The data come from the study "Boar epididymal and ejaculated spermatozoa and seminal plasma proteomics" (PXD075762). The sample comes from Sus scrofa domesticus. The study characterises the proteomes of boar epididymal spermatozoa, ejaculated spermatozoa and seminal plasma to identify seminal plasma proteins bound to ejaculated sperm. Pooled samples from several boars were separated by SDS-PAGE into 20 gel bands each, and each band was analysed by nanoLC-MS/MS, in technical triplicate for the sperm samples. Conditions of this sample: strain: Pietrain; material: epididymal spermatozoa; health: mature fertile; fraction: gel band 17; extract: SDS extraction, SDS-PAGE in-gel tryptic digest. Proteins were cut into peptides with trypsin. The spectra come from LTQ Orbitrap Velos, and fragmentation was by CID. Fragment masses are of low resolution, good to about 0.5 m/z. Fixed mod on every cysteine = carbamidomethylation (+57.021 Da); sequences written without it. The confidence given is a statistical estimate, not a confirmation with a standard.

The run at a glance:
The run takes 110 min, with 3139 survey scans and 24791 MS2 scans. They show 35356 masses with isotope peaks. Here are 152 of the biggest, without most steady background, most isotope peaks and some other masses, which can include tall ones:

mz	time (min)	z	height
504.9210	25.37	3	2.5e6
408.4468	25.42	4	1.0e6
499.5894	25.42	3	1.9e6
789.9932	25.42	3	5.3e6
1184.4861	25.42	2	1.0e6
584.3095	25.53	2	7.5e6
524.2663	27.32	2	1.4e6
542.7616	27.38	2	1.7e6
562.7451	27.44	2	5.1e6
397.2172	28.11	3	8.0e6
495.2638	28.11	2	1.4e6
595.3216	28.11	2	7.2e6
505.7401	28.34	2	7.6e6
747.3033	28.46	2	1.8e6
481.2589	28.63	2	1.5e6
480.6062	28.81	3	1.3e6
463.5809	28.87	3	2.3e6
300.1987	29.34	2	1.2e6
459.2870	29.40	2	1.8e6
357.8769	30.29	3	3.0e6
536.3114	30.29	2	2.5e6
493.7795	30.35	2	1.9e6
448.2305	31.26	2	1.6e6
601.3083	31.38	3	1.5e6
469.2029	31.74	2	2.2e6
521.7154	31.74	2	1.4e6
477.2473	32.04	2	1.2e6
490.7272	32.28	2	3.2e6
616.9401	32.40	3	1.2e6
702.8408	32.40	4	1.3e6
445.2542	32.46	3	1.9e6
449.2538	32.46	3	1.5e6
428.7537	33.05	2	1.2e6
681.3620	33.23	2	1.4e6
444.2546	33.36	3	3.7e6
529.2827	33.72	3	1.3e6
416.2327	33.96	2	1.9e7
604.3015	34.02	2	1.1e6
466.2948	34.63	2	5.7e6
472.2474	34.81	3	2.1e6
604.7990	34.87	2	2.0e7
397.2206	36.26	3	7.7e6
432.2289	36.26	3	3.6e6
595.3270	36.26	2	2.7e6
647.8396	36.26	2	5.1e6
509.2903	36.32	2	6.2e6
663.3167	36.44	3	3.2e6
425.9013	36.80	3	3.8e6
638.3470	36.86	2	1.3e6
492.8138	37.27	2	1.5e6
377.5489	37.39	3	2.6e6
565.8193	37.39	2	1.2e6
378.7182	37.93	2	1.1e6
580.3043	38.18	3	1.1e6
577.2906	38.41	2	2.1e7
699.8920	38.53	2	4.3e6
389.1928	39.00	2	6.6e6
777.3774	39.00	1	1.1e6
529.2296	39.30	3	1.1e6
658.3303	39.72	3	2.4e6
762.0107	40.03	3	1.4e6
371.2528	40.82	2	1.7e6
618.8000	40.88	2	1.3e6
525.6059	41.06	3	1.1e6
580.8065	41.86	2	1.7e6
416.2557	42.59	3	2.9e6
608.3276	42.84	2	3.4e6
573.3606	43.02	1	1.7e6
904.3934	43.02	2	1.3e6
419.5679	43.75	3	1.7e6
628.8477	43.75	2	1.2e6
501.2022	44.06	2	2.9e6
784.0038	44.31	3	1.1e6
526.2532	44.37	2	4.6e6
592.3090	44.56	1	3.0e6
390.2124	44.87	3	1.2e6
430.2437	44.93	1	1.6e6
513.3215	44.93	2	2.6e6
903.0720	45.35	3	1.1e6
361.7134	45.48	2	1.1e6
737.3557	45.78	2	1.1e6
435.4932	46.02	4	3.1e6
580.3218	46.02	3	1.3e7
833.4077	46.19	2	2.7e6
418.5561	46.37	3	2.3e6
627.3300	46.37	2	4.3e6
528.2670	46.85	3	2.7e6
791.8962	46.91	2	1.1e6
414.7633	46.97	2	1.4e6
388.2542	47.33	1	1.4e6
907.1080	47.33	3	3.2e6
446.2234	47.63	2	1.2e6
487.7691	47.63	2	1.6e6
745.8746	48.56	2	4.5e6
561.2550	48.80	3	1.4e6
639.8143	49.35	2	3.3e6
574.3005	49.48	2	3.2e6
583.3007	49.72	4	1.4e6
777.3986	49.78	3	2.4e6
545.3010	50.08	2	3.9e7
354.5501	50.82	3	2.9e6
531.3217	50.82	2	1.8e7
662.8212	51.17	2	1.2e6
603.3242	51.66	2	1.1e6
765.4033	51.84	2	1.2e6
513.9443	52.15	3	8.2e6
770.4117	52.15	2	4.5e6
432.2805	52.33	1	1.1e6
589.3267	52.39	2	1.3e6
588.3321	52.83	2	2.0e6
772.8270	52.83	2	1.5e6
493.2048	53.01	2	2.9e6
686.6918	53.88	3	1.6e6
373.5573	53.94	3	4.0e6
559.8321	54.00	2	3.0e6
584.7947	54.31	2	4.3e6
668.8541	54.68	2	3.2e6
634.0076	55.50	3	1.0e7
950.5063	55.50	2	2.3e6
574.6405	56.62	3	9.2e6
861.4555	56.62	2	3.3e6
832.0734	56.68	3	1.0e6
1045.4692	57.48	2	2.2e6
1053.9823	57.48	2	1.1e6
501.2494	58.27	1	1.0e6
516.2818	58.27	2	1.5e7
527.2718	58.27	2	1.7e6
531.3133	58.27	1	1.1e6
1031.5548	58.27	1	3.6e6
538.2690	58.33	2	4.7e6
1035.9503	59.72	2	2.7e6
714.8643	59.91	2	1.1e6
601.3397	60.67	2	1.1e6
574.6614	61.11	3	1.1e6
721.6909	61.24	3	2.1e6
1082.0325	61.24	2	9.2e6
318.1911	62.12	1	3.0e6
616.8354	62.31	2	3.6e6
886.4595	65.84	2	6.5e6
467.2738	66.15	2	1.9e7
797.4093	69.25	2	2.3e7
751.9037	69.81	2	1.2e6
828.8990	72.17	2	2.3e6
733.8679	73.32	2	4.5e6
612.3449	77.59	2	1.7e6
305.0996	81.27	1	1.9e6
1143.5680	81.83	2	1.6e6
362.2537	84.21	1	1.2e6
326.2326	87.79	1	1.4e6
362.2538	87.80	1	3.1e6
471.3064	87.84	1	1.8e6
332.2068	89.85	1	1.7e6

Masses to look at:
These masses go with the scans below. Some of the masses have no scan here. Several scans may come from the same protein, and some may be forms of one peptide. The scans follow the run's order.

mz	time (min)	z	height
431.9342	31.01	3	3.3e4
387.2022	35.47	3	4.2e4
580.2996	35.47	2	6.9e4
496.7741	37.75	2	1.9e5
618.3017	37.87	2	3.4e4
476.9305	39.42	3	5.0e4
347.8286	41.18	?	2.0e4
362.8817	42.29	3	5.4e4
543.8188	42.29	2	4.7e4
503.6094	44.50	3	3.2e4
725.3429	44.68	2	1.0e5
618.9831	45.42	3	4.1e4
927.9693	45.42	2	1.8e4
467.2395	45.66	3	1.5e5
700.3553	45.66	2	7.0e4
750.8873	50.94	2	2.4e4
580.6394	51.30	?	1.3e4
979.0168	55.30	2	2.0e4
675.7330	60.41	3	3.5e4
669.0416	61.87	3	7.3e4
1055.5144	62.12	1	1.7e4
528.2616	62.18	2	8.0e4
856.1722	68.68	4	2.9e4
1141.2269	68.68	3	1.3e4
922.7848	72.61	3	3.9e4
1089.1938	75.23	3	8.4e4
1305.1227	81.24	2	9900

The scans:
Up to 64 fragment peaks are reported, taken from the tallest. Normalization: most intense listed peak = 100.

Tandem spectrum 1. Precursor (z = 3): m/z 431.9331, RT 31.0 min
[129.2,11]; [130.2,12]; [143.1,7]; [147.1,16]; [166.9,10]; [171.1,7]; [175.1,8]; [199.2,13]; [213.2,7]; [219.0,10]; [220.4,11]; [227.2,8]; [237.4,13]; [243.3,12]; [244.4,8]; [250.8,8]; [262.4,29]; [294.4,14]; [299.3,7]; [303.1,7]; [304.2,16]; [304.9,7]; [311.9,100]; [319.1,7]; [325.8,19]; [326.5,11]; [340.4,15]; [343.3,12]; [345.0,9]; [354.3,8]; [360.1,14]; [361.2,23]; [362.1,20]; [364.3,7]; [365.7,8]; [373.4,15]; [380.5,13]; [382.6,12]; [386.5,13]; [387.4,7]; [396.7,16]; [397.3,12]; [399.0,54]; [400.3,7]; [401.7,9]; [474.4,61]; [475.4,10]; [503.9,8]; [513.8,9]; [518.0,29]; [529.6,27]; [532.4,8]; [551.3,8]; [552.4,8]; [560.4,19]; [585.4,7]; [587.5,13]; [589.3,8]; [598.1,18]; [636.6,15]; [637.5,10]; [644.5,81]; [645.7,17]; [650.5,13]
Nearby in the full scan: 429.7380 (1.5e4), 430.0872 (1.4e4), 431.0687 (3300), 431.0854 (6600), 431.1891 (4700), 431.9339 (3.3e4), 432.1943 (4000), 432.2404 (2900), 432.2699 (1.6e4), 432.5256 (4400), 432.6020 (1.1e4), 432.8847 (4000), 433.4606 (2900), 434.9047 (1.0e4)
Assigned peaks: y1 +K = 147.1, y3 +LI = 373.4, y4 +T = 474.4, y5 +I = 587.5, y6 +G = 644.5, y10 2+ = 529.6, y11 2+ +H = 598.1, b5 = 551.3, b6 +V = 650.5, b6 2+ = 325.8, b7 2+ +G = 354.3, b10 2+ +ITL = 518.0, y1-H2O = 129.2, y1-NH3 = 130.2, y2-NH3 = 243.3, y11 3+ or y8-H2O 2+ = 399.0, y4 iso1 = 475.4, y6 iso1 = 645.7
Ranking:
  VHKDAVGITLIK - near certain, 99%

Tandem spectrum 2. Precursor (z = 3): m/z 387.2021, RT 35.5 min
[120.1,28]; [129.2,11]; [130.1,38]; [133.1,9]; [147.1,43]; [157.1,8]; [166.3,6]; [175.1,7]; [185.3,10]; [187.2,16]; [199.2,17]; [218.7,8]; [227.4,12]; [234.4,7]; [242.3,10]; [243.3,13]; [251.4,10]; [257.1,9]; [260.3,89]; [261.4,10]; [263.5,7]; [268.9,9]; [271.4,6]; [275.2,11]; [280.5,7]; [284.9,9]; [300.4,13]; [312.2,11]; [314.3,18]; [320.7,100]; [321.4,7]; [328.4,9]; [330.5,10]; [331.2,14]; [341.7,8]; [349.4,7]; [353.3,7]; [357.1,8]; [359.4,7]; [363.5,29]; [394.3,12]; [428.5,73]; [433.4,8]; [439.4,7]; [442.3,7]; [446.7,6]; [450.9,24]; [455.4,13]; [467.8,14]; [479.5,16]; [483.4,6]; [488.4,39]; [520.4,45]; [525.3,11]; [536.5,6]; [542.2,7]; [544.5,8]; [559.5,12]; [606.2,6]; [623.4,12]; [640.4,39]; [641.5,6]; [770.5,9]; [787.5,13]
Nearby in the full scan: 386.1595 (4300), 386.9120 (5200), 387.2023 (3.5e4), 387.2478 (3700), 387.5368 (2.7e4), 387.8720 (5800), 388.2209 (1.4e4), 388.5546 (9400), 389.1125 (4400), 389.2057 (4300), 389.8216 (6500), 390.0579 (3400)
Assigned peaks: y1 +K = 147.1, y2 +I = 260.3, y3 2+ +L = 187.2, y4 +F = 520.4, y7 2+ +CND = 455.4, b4 = 525.3, b5 +D = 640.4, b5 2+ = 320.7, b6 +F = 787.5, b6 2+ = 394.3, b7 2+ +L = 450.9, y1-H2O = 129.2, y2-H2O = 242.3, y2-NH3 = 243.3, immonium F = 120.1, b5 iso1 = 641.5
Ranking:
  IHCNDFLIK - near certain, 99%

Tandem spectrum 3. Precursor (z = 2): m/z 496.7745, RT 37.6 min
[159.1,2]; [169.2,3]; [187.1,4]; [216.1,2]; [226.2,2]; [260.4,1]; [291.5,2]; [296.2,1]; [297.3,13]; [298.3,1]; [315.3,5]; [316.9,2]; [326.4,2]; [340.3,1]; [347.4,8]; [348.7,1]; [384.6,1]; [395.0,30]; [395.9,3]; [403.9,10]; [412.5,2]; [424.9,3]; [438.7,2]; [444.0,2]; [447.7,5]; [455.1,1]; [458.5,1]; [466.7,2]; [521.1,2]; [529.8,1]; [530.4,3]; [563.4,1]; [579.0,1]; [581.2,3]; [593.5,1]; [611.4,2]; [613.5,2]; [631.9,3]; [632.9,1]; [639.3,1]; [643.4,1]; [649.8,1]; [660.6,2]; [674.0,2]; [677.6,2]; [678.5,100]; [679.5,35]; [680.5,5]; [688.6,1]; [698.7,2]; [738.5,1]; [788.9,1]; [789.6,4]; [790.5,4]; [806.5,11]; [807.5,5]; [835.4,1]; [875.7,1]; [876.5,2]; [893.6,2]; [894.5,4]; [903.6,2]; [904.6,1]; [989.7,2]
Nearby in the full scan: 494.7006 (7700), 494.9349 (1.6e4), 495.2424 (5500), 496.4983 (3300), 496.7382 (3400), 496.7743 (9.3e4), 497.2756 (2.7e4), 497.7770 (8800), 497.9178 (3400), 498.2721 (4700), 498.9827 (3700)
Assigned peaks: y3 +SIK = 347.4, y6 +PSF = 678.5, y7 +Q = 806.5, y7 2+ = 403.9, y8 +S = 893.6, b2 +VS = 187.1, b3 +Q = 315.3, y6-H2O = 660.6, y7-NH3 = 789.6, y7-H2O 2+ = 395.0, y8-NH3 = 876.5, b2-H2O = 169.2, b3-H2O = 297.3, y6 iso1 = 679.5, y7 iso1 = 807.5
Ranking:
  VSQPSFSIK - near certain, 99%

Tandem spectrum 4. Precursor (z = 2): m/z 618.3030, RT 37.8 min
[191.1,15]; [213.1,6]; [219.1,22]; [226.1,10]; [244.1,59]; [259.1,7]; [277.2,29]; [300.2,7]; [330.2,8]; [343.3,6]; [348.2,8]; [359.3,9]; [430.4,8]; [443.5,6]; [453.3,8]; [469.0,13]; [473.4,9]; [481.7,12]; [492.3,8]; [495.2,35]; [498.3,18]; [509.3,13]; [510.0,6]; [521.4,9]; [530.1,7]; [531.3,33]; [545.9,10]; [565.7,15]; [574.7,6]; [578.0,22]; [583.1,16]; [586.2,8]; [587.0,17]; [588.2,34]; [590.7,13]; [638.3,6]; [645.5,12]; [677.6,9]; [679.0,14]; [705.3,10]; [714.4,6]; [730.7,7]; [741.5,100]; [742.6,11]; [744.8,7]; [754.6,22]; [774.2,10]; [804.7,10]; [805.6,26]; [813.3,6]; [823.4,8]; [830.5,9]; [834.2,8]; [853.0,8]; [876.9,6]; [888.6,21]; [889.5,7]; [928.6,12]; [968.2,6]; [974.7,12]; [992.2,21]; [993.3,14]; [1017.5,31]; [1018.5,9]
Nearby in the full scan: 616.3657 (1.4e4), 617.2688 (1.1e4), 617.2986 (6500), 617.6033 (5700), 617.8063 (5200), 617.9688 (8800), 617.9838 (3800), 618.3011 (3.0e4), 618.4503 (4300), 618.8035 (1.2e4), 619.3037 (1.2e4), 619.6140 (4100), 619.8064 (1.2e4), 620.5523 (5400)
Assigned peaks: y2 +PK = 244.1, y3 +D = 359.3, y4 +A = 430.4, y5 +T = 531.3, y7 +PL = 741.5, y8 +M[Oxidation] = 888.6, y9 +E = 1017.5, y9 2+ = 509.3, y10 2+ +F = 583.1, b2 +AF = 219.1, b3 +E = 348.2, b4 +M[Oxidation] = 495.2, b6 +PL = 705.3, y2-H2O = 226.1, b3-H2O = 330.2, a2 = 191.1, y7 iso1 = 742.6, y8 iso1 = 889.5, y9 iso1 = 1018.5
Ranking:
  AFEM[Oxidation]PLTADPK - near certain, 99%

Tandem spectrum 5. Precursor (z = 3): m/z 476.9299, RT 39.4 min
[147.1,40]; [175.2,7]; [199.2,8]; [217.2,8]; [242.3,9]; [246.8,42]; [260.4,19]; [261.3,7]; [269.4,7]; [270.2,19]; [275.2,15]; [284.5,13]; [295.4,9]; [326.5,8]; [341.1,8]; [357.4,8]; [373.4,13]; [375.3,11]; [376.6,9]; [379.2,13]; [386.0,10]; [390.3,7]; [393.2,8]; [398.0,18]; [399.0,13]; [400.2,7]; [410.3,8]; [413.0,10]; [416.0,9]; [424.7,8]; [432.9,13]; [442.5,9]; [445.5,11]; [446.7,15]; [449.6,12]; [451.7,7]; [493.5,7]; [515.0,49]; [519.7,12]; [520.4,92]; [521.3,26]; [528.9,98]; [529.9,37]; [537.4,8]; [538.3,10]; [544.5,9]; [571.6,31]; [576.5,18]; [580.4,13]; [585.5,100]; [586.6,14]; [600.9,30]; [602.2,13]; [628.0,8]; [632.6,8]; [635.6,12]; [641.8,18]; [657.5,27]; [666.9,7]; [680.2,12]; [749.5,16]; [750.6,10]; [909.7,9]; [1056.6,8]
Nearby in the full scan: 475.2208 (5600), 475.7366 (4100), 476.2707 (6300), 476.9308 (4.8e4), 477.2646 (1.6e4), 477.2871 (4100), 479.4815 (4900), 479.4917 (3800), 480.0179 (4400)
Relative to scan 2, this peptide measures about 269.18 Da heavier. Recurring here: that scan's y1. Moved by the same mass, divided by the ion's charge: scan 2's b6 to 1056.6 (b8 here), b6 2+ to 528.9 (b8 2+ here), b7 2+ to 585.5 (b9 2+ here).
Assigned peaks: y1 +K = 147.1, y3 +LI = 373.4, y5 +DF = 635.6, y6 +N = 749.5, y6 2+ = 375.3, y9 2+ +IHC = 580.4, b2 +LR = 270.2, b5 2+ +IHC = 341.1, b6 2+ +N = 398.0, b8 +DF = 1056.6, b8 2+ = 528.9, b9 2+ +L = 585.5, y8-H2O 2+ = 515.0, y9-H2O 2+ = 571.6, b9-H2O 2+ = 576.5, a2 or y2-H2O = 242.3, y4 or b4 = 520.4, y6 iso1 = 750.6
Ranking:
  LRIHCNDFLIK - near certain, 99%

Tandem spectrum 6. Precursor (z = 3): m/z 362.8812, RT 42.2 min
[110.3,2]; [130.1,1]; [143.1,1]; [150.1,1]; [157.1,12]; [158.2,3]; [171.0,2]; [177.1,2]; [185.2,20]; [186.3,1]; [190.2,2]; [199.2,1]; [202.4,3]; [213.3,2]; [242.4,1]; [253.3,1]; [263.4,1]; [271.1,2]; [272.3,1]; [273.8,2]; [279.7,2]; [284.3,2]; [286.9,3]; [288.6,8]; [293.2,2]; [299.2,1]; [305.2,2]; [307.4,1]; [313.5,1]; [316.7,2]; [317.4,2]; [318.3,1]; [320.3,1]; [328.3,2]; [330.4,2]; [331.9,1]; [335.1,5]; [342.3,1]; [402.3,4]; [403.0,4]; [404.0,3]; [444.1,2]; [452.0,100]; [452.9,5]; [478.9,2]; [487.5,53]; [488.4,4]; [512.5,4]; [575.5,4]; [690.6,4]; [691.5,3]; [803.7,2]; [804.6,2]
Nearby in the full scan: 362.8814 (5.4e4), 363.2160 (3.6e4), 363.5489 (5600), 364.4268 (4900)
Assigned peaks: y4 = 575.5, y4 2+ = 288.6, y5 +D = 690.6, y6 +L = 803.7, y6 2+ = 402.3, y7 2+ +V = 452.0, y8 2+ +A = 487.5, b2 +LA = 185.2, b5 +VLD = 512.5, b4-H2O 2+ = 190.2, a2 = 157.1
Ranking:
  LAVLDWNKK - near certain, 99%

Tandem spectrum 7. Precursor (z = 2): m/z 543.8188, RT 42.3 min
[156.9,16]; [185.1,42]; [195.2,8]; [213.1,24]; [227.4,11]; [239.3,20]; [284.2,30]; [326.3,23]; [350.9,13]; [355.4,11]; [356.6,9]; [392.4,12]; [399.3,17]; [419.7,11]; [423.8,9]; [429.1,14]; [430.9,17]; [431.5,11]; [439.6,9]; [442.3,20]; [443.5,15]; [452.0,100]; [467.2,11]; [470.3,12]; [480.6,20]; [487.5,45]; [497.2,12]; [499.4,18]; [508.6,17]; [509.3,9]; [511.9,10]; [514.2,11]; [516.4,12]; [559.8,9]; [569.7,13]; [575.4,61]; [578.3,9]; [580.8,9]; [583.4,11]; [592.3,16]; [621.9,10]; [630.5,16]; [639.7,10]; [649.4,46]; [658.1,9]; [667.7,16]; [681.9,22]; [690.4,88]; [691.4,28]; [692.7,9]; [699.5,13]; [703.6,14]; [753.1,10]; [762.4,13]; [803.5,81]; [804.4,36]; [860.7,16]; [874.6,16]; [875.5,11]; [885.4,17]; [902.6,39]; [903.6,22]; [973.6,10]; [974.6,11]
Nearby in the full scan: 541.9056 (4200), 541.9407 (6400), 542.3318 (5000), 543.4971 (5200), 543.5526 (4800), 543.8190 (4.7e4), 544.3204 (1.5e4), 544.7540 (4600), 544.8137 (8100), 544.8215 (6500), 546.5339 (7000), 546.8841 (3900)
The same neutral mass as scan 6, in a different charge state and at about the same time. Shared peaks include that scan's b2, y4, y5, y6, y7 2+ and y8 2+.
Assigned peaks: y4 = 575.4, y5 +D = 690.4, y6 +L = 803.5, y7 +V = 902.6, y7 2+ = 452.0, y8 +A = 973.6, y8 2+ = 487.5, b2 +LA = 185.1, b3 +V = 284.2, y5 iso1 = 691.4, y6 iso1 = 804.4, y7 iso1 = 903.6
Ranking:
  LAVLDWNKK - near certain, 99%

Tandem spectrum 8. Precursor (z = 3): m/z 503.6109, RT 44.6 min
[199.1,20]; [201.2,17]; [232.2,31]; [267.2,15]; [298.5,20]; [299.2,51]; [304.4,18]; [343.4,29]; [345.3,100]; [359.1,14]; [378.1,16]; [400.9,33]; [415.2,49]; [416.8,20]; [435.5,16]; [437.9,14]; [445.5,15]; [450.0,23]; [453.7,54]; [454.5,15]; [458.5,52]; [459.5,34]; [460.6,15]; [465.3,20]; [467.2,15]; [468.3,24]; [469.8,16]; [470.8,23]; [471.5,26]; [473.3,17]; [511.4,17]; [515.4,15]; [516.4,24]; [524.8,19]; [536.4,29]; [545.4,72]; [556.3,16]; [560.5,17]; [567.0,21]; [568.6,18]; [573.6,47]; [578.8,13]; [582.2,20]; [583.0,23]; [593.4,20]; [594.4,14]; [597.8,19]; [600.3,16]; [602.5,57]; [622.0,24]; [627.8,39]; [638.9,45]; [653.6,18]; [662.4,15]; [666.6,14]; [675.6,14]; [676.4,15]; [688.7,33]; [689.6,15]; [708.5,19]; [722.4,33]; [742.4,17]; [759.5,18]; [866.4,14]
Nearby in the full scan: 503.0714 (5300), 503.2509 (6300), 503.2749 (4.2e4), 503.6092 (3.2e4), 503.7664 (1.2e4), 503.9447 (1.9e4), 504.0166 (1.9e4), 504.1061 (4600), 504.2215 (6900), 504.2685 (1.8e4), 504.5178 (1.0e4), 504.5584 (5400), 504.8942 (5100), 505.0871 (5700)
Assigned peaks: y2 +GR = 232.2, y3 +L = 345.3, y4 +I = 458.5, y5 +S = 545.4, y6 +Y = 708.5, y8 2+ +PT = 453.7, y12 2+ = 675.6, b5 = 515.4, b8 2+ +SPT = 400.9, b12 2+ = 638.9, b6 or y11-H2O 2+ = 602.5
Ranking:
  TGKDLSPTYSILGR picked at isotope +1 - near certain, 99%

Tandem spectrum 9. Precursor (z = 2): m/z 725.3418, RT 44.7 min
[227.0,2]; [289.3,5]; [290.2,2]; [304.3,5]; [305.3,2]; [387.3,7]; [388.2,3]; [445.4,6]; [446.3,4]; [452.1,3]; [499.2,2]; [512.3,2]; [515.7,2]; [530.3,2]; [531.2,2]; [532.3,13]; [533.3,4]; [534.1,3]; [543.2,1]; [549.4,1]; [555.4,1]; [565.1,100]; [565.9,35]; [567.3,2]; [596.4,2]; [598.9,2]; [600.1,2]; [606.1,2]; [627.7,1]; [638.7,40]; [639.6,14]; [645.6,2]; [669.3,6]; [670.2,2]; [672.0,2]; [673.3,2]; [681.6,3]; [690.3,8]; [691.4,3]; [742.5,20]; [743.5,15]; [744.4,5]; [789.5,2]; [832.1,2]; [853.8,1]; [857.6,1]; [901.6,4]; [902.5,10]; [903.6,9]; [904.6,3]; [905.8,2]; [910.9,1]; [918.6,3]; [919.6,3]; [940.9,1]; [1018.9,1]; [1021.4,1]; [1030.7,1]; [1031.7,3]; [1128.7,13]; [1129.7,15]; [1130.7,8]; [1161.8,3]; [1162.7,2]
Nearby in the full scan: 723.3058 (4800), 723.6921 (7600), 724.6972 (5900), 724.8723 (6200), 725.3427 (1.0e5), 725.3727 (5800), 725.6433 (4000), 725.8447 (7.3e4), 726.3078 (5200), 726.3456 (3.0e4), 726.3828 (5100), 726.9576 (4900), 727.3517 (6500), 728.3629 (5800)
Assigned peaks: y2 +NR = 289.3, y4 +GV = 445.4, y5 +S = 532.3, y7 +PI = 742.5, y8 +C = 902.5, y10 +PE = 1128.7, y10 2+ = 565.1, y11 2+ +F = 638.7, b8 = 918.6, b3-H2O = 304.3, b6-H2O = 690.3, y5 iso1 = 533.3
Ranking:
  SSFPECPISGVNR - near certain, 99%

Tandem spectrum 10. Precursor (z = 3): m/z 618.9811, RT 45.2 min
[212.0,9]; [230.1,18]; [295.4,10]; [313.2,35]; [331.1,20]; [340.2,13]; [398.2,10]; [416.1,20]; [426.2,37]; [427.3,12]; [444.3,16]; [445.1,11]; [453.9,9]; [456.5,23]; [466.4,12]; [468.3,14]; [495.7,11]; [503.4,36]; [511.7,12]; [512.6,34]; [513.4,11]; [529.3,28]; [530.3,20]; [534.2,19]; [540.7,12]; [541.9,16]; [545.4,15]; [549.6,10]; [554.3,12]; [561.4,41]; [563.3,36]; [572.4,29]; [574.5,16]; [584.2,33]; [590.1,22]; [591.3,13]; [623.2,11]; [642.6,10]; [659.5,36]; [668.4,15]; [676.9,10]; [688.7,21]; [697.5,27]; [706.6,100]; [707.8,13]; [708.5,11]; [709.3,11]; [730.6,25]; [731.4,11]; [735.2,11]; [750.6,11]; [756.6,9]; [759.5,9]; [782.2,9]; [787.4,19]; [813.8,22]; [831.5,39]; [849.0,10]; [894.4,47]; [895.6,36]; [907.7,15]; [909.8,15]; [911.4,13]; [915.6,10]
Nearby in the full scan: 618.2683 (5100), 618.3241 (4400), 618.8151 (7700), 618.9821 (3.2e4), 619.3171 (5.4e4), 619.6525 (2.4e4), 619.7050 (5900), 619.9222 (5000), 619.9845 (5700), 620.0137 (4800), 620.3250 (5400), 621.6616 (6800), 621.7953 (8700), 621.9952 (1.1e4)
Assigned peaks: y4 = 572.4, y5 +S = 659.5, y6 +A = 730.6, y7 +T = 831.5, y12 2+ = 706.6, y14 2+ +TI = 813.8, b2 +DN = 230.1, b4 +TI = 444.3, b8 2+ = 456.5, b10 2+ +IT = 563.3, b12 2+ +AS = 642.6, b14 2+ +SF = 759.5, y3-NH3 = 468.3, b3-H2O = 313.2, b11-H2O 2+ = 590.1, y6 iso1 = 731.4
Ranking:
  DNTIPNKQITASSFYR - near certain, 99%

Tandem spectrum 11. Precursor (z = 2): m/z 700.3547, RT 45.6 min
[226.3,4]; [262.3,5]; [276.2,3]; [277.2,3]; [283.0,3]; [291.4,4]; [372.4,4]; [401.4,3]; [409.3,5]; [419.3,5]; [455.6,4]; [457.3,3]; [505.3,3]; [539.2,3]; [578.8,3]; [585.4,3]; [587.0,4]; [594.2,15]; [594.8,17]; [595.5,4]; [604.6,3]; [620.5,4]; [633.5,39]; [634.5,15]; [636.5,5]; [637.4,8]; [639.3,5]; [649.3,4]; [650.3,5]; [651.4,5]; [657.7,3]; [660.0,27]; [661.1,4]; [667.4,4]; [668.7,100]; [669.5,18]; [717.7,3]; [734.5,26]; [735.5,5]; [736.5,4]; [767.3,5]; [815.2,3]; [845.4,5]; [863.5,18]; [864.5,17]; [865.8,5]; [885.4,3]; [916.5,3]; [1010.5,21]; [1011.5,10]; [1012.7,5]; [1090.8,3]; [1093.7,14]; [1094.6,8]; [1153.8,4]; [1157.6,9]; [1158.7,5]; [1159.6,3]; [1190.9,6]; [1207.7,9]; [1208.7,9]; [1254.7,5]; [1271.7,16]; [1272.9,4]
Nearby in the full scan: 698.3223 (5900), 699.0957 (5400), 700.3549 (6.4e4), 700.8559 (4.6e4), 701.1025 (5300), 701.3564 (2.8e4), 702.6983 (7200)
Assigned peaks: y2 +TR = 276.2, y5 +PFL = 633.5, y6 +T = 734.5, y7 +E = 863.5, y8 +F = 1010.5, y9 +M[Oxidation] = 1157.6, y10 +N = 1271.7, y10 2+ = 636.5, b6 = 767.3, y10-NH3 = 1254.7, b2-NH3 = 226.3, b5-NH3 = 649.3, b10-H2O = 1207.7, y5 iso1 = 634.5, y6 iso1 = 735.5, y9 iso1 = 1158.7, b10-H2O iso1 = 1208.7, y10 iso1 = 1272.9
Ranking:
  KNM[Oxidation]FETPFLTR - near certain, 99%

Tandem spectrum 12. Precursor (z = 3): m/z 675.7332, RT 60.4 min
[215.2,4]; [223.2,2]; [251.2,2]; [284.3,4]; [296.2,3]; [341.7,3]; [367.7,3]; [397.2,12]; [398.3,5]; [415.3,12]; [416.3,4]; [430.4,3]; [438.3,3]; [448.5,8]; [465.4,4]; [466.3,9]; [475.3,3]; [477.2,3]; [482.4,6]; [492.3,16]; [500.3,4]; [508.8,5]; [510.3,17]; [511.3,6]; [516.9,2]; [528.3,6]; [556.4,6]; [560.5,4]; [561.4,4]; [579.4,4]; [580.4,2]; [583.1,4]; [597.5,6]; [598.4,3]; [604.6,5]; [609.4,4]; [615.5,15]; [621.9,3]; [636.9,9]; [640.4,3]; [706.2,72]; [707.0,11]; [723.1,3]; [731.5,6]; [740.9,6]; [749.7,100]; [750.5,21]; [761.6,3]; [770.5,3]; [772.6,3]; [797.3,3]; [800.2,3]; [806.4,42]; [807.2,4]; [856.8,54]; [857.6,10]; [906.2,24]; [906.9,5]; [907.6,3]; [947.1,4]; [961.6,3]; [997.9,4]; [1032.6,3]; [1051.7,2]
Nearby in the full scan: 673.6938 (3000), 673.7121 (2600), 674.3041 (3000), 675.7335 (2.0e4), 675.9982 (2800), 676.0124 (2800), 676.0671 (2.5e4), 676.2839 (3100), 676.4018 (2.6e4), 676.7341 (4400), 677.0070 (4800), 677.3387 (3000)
Assigned peaks: y6 = 640.4, y10 = 1032.6, y10 2+ = 516.9, y14 2+ = 706.2, y15 2+ +S = 749.7, y16 2+ +I = 806.4, y17 2+ +T = 856.8, y18 2+ +V = 906.2, b2 +LT = 215.2, b4 +VT = 415.3, b5 +I = 528.3, b6 +S = 615.5, b16 2+ = 770.5, b3-H2O = 296.2, b4-H2O = 397.2, b5-H2O = 510.3, b4 iso1 = 416.3, b5-H2O iso1 = 511.3
Ranking:
  LTVTISPPLAHTGPGPVLVR - near certain, 98%

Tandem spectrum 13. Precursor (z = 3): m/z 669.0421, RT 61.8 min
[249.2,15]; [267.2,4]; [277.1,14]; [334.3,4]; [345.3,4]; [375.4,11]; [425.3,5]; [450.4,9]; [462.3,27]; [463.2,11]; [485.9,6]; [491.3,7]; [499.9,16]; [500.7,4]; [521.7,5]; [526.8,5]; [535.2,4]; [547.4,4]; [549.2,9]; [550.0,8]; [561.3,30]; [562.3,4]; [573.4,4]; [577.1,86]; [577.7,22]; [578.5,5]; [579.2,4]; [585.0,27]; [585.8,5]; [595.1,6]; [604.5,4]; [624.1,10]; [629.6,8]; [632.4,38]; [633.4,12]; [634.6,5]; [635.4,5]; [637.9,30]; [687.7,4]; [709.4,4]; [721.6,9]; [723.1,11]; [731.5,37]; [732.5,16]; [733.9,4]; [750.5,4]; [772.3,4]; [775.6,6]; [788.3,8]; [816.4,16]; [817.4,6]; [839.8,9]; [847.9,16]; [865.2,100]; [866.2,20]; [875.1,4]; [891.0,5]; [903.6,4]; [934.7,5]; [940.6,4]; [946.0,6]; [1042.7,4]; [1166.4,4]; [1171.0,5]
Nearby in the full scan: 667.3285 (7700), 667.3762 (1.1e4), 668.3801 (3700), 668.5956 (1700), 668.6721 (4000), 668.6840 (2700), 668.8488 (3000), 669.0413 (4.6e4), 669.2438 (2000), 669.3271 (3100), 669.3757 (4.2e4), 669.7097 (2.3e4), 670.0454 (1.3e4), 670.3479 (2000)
Assigned peaks: y3 +SLR = 375.4, y4 +S = 462.3, y5 +V = 561.3, y6 +A = 632.4, y7 +V = 731.5, y16 2+ = 865.2, b2 +YL = 277.1, b11 2+ = 637.9, b13 2+ +VA = 723.1, a2 = 249.2, y16 3+ or y11-H2O 2+ = 577.1, y15 2+ or b15 2+ = 816.4, y4 iso1 = 463.2, y5 iso1 = 562.3, y6 iso1 = 633.4, y7 iso1 = 732.5
Ranking:
  YLPGYKLPENVVAVSSLR - very likely, 90%

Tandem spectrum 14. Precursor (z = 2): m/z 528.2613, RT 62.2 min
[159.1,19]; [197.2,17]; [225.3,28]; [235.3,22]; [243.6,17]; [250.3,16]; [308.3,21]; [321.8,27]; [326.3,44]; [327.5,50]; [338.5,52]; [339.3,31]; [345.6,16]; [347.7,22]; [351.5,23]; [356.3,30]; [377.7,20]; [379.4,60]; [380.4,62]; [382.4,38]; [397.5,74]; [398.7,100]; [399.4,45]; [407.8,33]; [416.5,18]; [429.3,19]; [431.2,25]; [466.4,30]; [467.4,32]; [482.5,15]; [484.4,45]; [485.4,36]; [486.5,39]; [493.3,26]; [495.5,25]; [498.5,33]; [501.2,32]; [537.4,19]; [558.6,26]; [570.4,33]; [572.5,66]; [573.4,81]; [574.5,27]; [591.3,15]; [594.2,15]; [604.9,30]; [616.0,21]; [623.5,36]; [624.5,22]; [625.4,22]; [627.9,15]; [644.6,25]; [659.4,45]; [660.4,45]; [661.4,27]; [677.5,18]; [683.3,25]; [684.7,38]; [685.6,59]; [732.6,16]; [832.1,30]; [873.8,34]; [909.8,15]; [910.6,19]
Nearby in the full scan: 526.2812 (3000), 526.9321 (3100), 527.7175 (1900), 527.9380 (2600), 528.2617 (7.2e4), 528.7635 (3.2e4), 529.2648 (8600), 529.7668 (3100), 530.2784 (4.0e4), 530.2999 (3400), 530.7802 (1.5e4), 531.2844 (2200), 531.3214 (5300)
Assigned peaks: y2 +YR = 338.5, y4 +SF = 572.5, y5 +S = 659.4, y7 2+ +TA = 416.5, b2 +[Gln->pyro-Glu]-QI = 225.3, b3 +T = 326.3, b4 +A = 397.5, b5 +S = 484.4, b3-H2O = 308.3, b5-H2O = 466.4, a2 = 197.2, y3-H2O or b5-NH3 = 467.4
Ranking:
  [Gln->pyro-Glu]-QITASSFYR - near certain, 99%

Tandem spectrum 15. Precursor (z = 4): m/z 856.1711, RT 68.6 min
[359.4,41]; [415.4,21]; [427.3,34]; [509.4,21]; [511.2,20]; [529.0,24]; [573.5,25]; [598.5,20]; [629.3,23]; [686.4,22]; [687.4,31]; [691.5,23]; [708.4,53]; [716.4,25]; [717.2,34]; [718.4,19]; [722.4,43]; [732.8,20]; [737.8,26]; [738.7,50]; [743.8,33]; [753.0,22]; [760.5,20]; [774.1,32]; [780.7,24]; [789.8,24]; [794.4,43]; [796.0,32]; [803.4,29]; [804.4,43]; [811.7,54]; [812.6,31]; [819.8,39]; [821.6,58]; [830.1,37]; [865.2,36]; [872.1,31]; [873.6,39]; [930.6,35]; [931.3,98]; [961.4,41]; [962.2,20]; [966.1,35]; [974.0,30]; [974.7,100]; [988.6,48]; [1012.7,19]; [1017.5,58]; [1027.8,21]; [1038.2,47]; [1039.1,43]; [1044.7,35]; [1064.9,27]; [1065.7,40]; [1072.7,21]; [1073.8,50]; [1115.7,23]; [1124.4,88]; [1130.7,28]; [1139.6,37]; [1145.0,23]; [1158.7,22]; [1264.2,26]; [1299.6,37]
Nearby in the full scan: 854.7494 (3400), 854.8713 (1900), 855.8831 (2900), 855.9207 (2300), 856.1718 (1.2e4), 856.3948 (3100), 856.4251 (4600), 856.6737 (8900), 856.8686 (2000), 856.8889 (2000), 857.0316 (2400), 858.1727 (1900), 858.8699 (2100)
Assigned peaks: y6 = 716.4, y9 +QID = 1072.7, y16 2+ = 930.6, y17 2+ +S = 974.0, y18 2+ +Q = 1038.2, y19 2+ +A = 1073.8, y20 2+ +T = 1124.4, b7 = 803.4, b9 +NA = 988.6, b13 2+ = 737.8, b18 2+ = 961.4, b5-NH3 = 511.2, y11 2+ or y18-H2O 3+ = 686.4, y15 2+ or y23 3+ = 873.6
Ranking:
  LDNQGKFNAWTAQSNSASEWLQIDLGSQRR picked at isotope +1 - likely, 65%
  LDNQGKFNAWTAQSN[Deamidated]SASEWLQIDLGSQRR - long shot, 10%
  LDNQGKFNAWTAQ[Deamidated]SNSASEWLQIDLGSQRR - long shot, 5%

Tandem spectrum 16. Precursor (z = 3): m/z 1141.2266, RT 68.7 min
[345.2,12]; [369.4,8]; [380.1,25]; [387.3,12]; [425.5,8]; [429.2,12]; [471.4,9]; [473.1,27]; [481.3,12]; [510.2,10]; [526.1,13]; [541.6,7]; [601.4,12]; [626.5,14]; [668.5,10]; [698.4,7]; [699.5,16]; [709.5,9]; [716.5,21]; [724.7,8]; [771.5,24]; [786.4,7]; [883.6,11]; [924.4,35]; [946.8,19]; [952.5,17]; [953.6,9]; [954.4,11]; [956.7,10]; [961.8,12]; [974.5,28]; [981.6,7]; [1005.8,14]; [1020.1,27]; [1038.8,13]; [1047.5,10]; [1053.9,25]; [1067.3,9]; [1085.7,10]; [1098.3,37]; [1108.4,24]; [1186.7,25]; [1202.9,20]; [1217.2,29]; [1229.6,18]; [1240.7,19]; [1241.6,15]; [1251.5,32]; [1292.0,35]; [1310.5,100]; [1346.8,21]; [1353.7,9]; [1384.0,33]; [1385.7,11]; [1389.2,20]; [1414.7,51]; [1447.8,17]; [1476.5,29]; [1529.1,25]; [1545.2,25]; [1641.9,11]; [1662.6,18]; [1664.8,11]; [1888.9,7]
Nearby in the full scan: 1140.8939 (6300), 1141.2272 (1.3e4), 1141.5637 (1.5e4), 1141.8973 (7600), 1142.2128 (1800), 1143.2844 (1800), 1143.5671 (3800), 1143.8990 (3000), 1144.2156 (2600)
Assigned peaks: y6 = 716.5, y8 2+ +ID = 473.1, y10 +LQ[Deamidated] = 1186.7, y17 2+ = 974.5, y18 2+ +Q = 1038.8, y23 2+ = 1310.5, y24 2+ +F = 1384.0, y25 2+ +K = 1447.8, y26 2+ +G = 1476.5, b4 = 471.4, b12 = 1346.8, b24 2+ = 1353.7, y6-H2O = 698.4, y6-NH3 = 699.5, y14-H2O = 1641.9, b5-H2O = 510.2, b7-NH3 = 786.4
Ranking:
  LDNQGKFNAWTAQSNSASEWLQ[Deamidated]IDLGSQRR - toss-up, 45%
  LDNQGKFNAWTAQSN[Deamidated]SASEWLQIDLGSQRR - long shot, 20%
  LDNQGKFNAWTAQ[Deamidated]SNSASEWLQIDLGSQRR - long shot, 5%
  LDNQGKFN[Deamidated]AWTAQSNSASEWLQIDLGSQRR - long shot, 5%

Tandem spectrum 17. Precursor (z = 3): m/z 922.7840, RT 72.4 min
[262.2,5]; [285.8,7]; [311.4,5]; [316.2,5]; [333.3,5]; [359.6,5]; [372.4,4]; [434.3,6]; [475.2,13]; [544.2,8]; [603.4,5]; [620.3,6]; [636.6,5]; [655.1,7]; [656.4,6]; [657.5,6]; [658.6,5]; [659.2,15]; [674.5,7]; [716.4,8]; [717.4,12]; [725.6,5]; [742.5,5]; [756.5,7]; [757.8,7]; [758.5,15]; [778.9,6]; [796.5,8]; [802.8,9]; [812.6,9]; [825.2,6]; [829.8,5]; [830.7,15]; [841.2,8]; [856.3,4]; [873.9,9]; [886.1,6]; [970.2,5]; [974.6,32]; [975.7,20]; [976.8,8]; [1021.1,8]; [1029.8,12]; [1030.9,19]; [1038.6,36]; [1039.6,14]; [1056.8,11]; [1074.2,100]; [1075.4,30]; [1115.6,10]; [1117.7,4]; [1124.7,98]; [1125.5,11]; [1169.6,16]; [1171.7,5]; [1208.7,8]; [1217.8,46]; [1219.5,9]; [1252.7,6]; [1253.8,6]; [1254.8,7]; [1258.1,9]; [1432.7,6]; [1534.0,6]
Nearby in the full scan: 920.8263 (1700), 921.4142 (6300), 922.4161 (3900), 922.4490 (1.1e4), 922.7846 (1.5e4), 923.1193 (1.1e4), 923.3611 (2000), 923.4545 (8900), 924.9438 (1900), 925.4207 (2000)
Assigned peaks: y6 = 717.4, y14 2+ = 830.7, y17 2+ +SNS = 974.6, y18 2+ +Q = 1038.6, y19 2+ +A = 1074.2, y20 2+ +T = 1124.7, y21 2+ +W = 1217.8, b2 +FN = 262.2, b3 +A = 333.3, b5 +WT = 620.3, y10-NH3 = 1169.6, y12-H2O 2+ = 742.5, y18-H2O 2+ = 1029.8, y20-H2O 2+ = 1115.6, y21-H2O 2+ = 1208.7, b3-NH3 = 316.2, b5-NH3 = 603.4, y15 2+ or y23 3+ = 873.9
Ranking:
  FNAWTAQSNSASEWLQIDLGSQ[Deamidated]RR - toss-up, 50%
  FNAWTAQSNSASEWLQ[Deamidated]IDLGSQRR - long shot, 25%

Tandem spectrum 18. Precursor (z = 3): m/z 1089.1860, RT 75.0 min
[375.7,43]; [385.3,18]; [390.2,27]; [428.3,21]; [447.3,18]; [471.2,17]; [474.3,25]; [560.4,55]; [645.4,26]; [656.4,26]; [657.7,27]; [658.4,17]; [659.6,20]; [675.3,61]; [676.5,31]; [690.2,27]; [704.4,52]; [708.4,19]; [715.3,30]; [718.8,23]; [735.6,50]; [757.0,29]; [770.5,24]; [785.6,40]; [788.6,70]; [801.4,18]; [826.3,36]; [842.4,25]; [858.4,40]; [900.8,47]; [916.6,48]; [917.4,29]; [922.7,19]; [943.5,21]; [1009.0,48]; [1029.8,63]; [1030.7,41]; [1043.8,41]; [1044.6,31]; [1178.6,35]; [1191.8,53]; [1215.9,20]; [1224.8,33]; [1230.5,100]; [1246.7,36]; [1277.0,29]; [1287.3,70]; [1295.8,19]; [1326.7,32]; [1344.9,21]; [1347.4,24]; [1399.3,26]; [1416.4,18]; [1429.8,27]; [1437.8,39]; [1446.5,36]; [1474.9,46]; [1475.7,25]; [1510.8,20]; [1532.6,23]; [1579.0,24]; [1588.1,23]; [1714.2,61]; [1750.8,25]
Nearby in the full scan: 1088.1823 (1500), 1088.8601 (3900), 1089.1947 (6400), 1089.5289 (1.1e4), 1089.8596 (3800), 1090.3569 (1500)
Assigned peaks: y3 +SQR = 390.2, y4 +G = 447.3, y5 +L = 560.4, y6 +D = 675.3, y7 +I = 788.6, y8 +Q = 916.6, y9 +L = 1029.8, y10 +W = 1215.9, y11 +E = 1344.9, b4 = 471.2, b6 +GK = 656.4, y6-NH3 = 658.4, y7-H2O = 770.5, b23-H2O 2+ = 1287.3, b26-H2O 2+ = 1429.8, y6 iso1 = 676.5, y9 iso1 = 1030.7
Ranking:
  LDNQGKFN[Deamidated]AWTAQSNSASEWLQIDLGSQR - long shot, 25%
  LDNQGKFNAWTAQ[Deamidated]SNSASEWLQIDLGSQR - long shot, 25%
  LDNQGKFNAWTAQSN[Deamidated]SASEWLQIDLGSQR - long shot, 20%
  LDN[Deamidated]QGKFNAWTAQSNSASEWLQIDLGSQR - long shot, 10%

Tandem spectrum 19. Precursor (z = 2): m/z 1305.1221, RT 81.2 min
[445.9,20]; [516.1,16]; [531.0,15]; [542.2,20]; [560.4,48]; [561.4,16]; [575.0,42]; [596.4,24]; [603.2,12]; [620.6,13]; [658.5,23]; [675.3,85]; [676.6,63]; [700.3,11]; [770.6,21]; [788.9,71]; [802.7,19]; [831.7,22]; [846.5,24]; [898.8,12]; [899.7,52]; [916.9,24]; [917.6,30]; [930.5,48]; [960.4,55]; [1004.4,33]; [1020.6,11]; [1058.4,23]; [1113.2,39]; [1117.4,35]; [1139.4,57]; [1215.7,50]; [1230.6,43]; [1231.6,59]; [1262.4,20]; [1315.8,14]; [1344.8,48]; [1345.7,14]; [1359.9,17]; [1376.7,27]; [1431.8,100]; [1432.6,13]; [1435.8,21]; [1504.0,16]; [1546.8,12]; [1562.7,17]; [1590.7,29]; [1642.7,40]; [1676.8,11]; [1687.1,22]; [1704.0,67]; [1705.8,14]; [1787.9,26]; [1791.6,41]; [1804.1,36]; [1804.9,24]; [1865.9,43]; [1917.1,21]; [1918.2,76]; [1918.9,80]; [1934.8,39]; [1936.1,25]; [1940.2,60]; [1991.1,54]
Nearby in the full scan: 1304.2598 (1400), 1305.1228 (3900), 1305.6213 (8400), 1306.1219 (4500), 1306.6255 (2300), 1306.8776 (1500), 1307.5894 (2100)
Assigned peaks: y5 = 560.4, y6 +D = 675.3, y10 = 1215.7, y11 +E = 1344.8, y12 +S = 1431.8, y15 +NSA = 1704.0, y17 +QS = 1918.9, y17 2+ = 960.4, y20 2+ +WTA = 1139.4, y22 2+ +NA = 1231.6, b5 = 620.6, b9 = 1020.6, b17 = 1934.8, y7-H2O = 770.6, b5-NH3 = 603.2, b13-H2O = 1376.7, b14-H2O = 1562.7, b15-NH3 = 1676.8, b16-NH3 = 1804.9, b17-H2O = 1917.1, y5 iso1 = 561.4, y11 iso1 = 1345.7
Ranking:
  FNAWTAQSNSASEWLQIDLGSQR - near certain, 99%

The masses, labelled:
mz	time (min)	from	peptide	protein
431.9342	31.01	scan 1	VHKDAVGITLIK	Glycerol-3-phosphate dehydrogenase [NAD(+)] (A0A8D0YWL6)
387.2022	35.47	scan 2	IHCNDFLIK	CCIN
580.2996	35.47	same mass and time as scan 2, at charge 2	IHCNDFLIK	CCIN
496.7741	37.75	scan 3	VSQPSFSIK	CIMAP1A
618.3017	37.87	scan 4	AFEM[Oxidation]PLTADPK	LIPE
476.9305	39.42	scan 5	LRIHCNDFLIK	CCIN
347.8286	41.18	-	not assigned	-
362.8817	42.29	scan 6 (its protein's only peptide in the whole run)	LAVLDWNKK	SAT2 (rests on one peptide)
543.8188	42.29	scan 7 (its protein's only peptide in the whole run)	LAVLDWNKK	SAT2 (rests on one peptide)
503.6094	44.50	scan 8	TGKDLSPTYSILGR picked at isotope +1	CIMAP1A
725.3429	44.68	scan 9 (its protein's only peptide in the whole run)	SSFPECPISGVNR	LYPLA1 (rests on one peptide)
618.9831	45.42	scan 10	DNTIPNKQITASSFYR	MFGE8
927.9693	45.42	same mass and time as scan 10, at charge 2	DNTIPNKQITASSFYR	MFGE8
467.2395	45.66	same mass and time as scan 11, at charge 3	KNM[Oxidation]FETPFLTR	MFGE8
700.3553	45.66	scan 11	KNM[Oxidation]FETPFLTR	MFGE8
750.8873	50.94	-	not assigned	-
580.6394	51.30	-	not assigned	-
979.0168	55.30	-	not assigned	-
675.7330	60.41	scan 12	LTVTISPPLAHTGPGPVLVR	LIPE
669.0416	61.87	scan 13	YLPGYKLPENVVAVSSLR	Glycerol-3-phosphate dehydrogenase [NAD(+)] (A0A8D0YWL6)
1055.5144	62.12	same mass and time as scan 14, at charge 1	[Gln->pyro-Glu]-QITASSFYR	MFGE8
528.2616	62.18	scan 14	[Gln->pyro-Glu]-QITASSFYR	MFGE8
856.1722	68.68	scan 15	LDNQGKFNAWTAQSNSASEWLQIDLGSQRR picked at isotope +1 (modification uncertain)	MFGE8
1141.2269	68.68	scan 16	LDNQGKFNAWTAQSNSASEWLQ[Deamidated]IDLGSQRR (only a guess)	MFGE8, if the peptide is right
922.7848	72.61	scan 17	FNAWTAQSNSASEWLQIDLGSQ[Deamidated]RR (uncertain)	MFGE8, if the peptide is right
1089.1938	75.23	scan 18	LDNQGKFN[Deamidated]AWTAQSNSASEWLQIDLGSQR (only a guess)	MFGE8, if the peptide is right
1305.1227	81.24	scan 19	FNAWTAQSNSASEWLQIDLGSQR	MFGE8

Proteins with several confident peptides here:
- Scans 1 and 13: 2 peptides of Glycerol-3-phosphate dehydrogenase [NAD(+)] (A0A8D0YWL6). These scans cover residues 61-78 and 107-118 of its 347 residues.
- Scans 2 and 5: 2 peptides of Calicin (CCIN, F1ST87). These scans cover residues 116-126 of its 588 residues.
- Scans 3 and 8: 2 peptides of Ciliary microtubule associated protein 1A (CIMAP1A, A0A8D1CY36). These scans cover residues 79-92 and 156-164 of its 254 residues.
- Scans 4 and 12: 2 peptides of Hormone-sensitive lipase (LIPE, Q68J42). These scans cover residues 273-303 of its 764 residues.
- Scans 10, 11, 14, 15 and 19: 5 peptides of Lactadherin (MFGE8, P79385). These scans cover residues 260-275, 291-320 and 377-387 of its 409 residues. Scans 16, 17 and 18 may belong here too.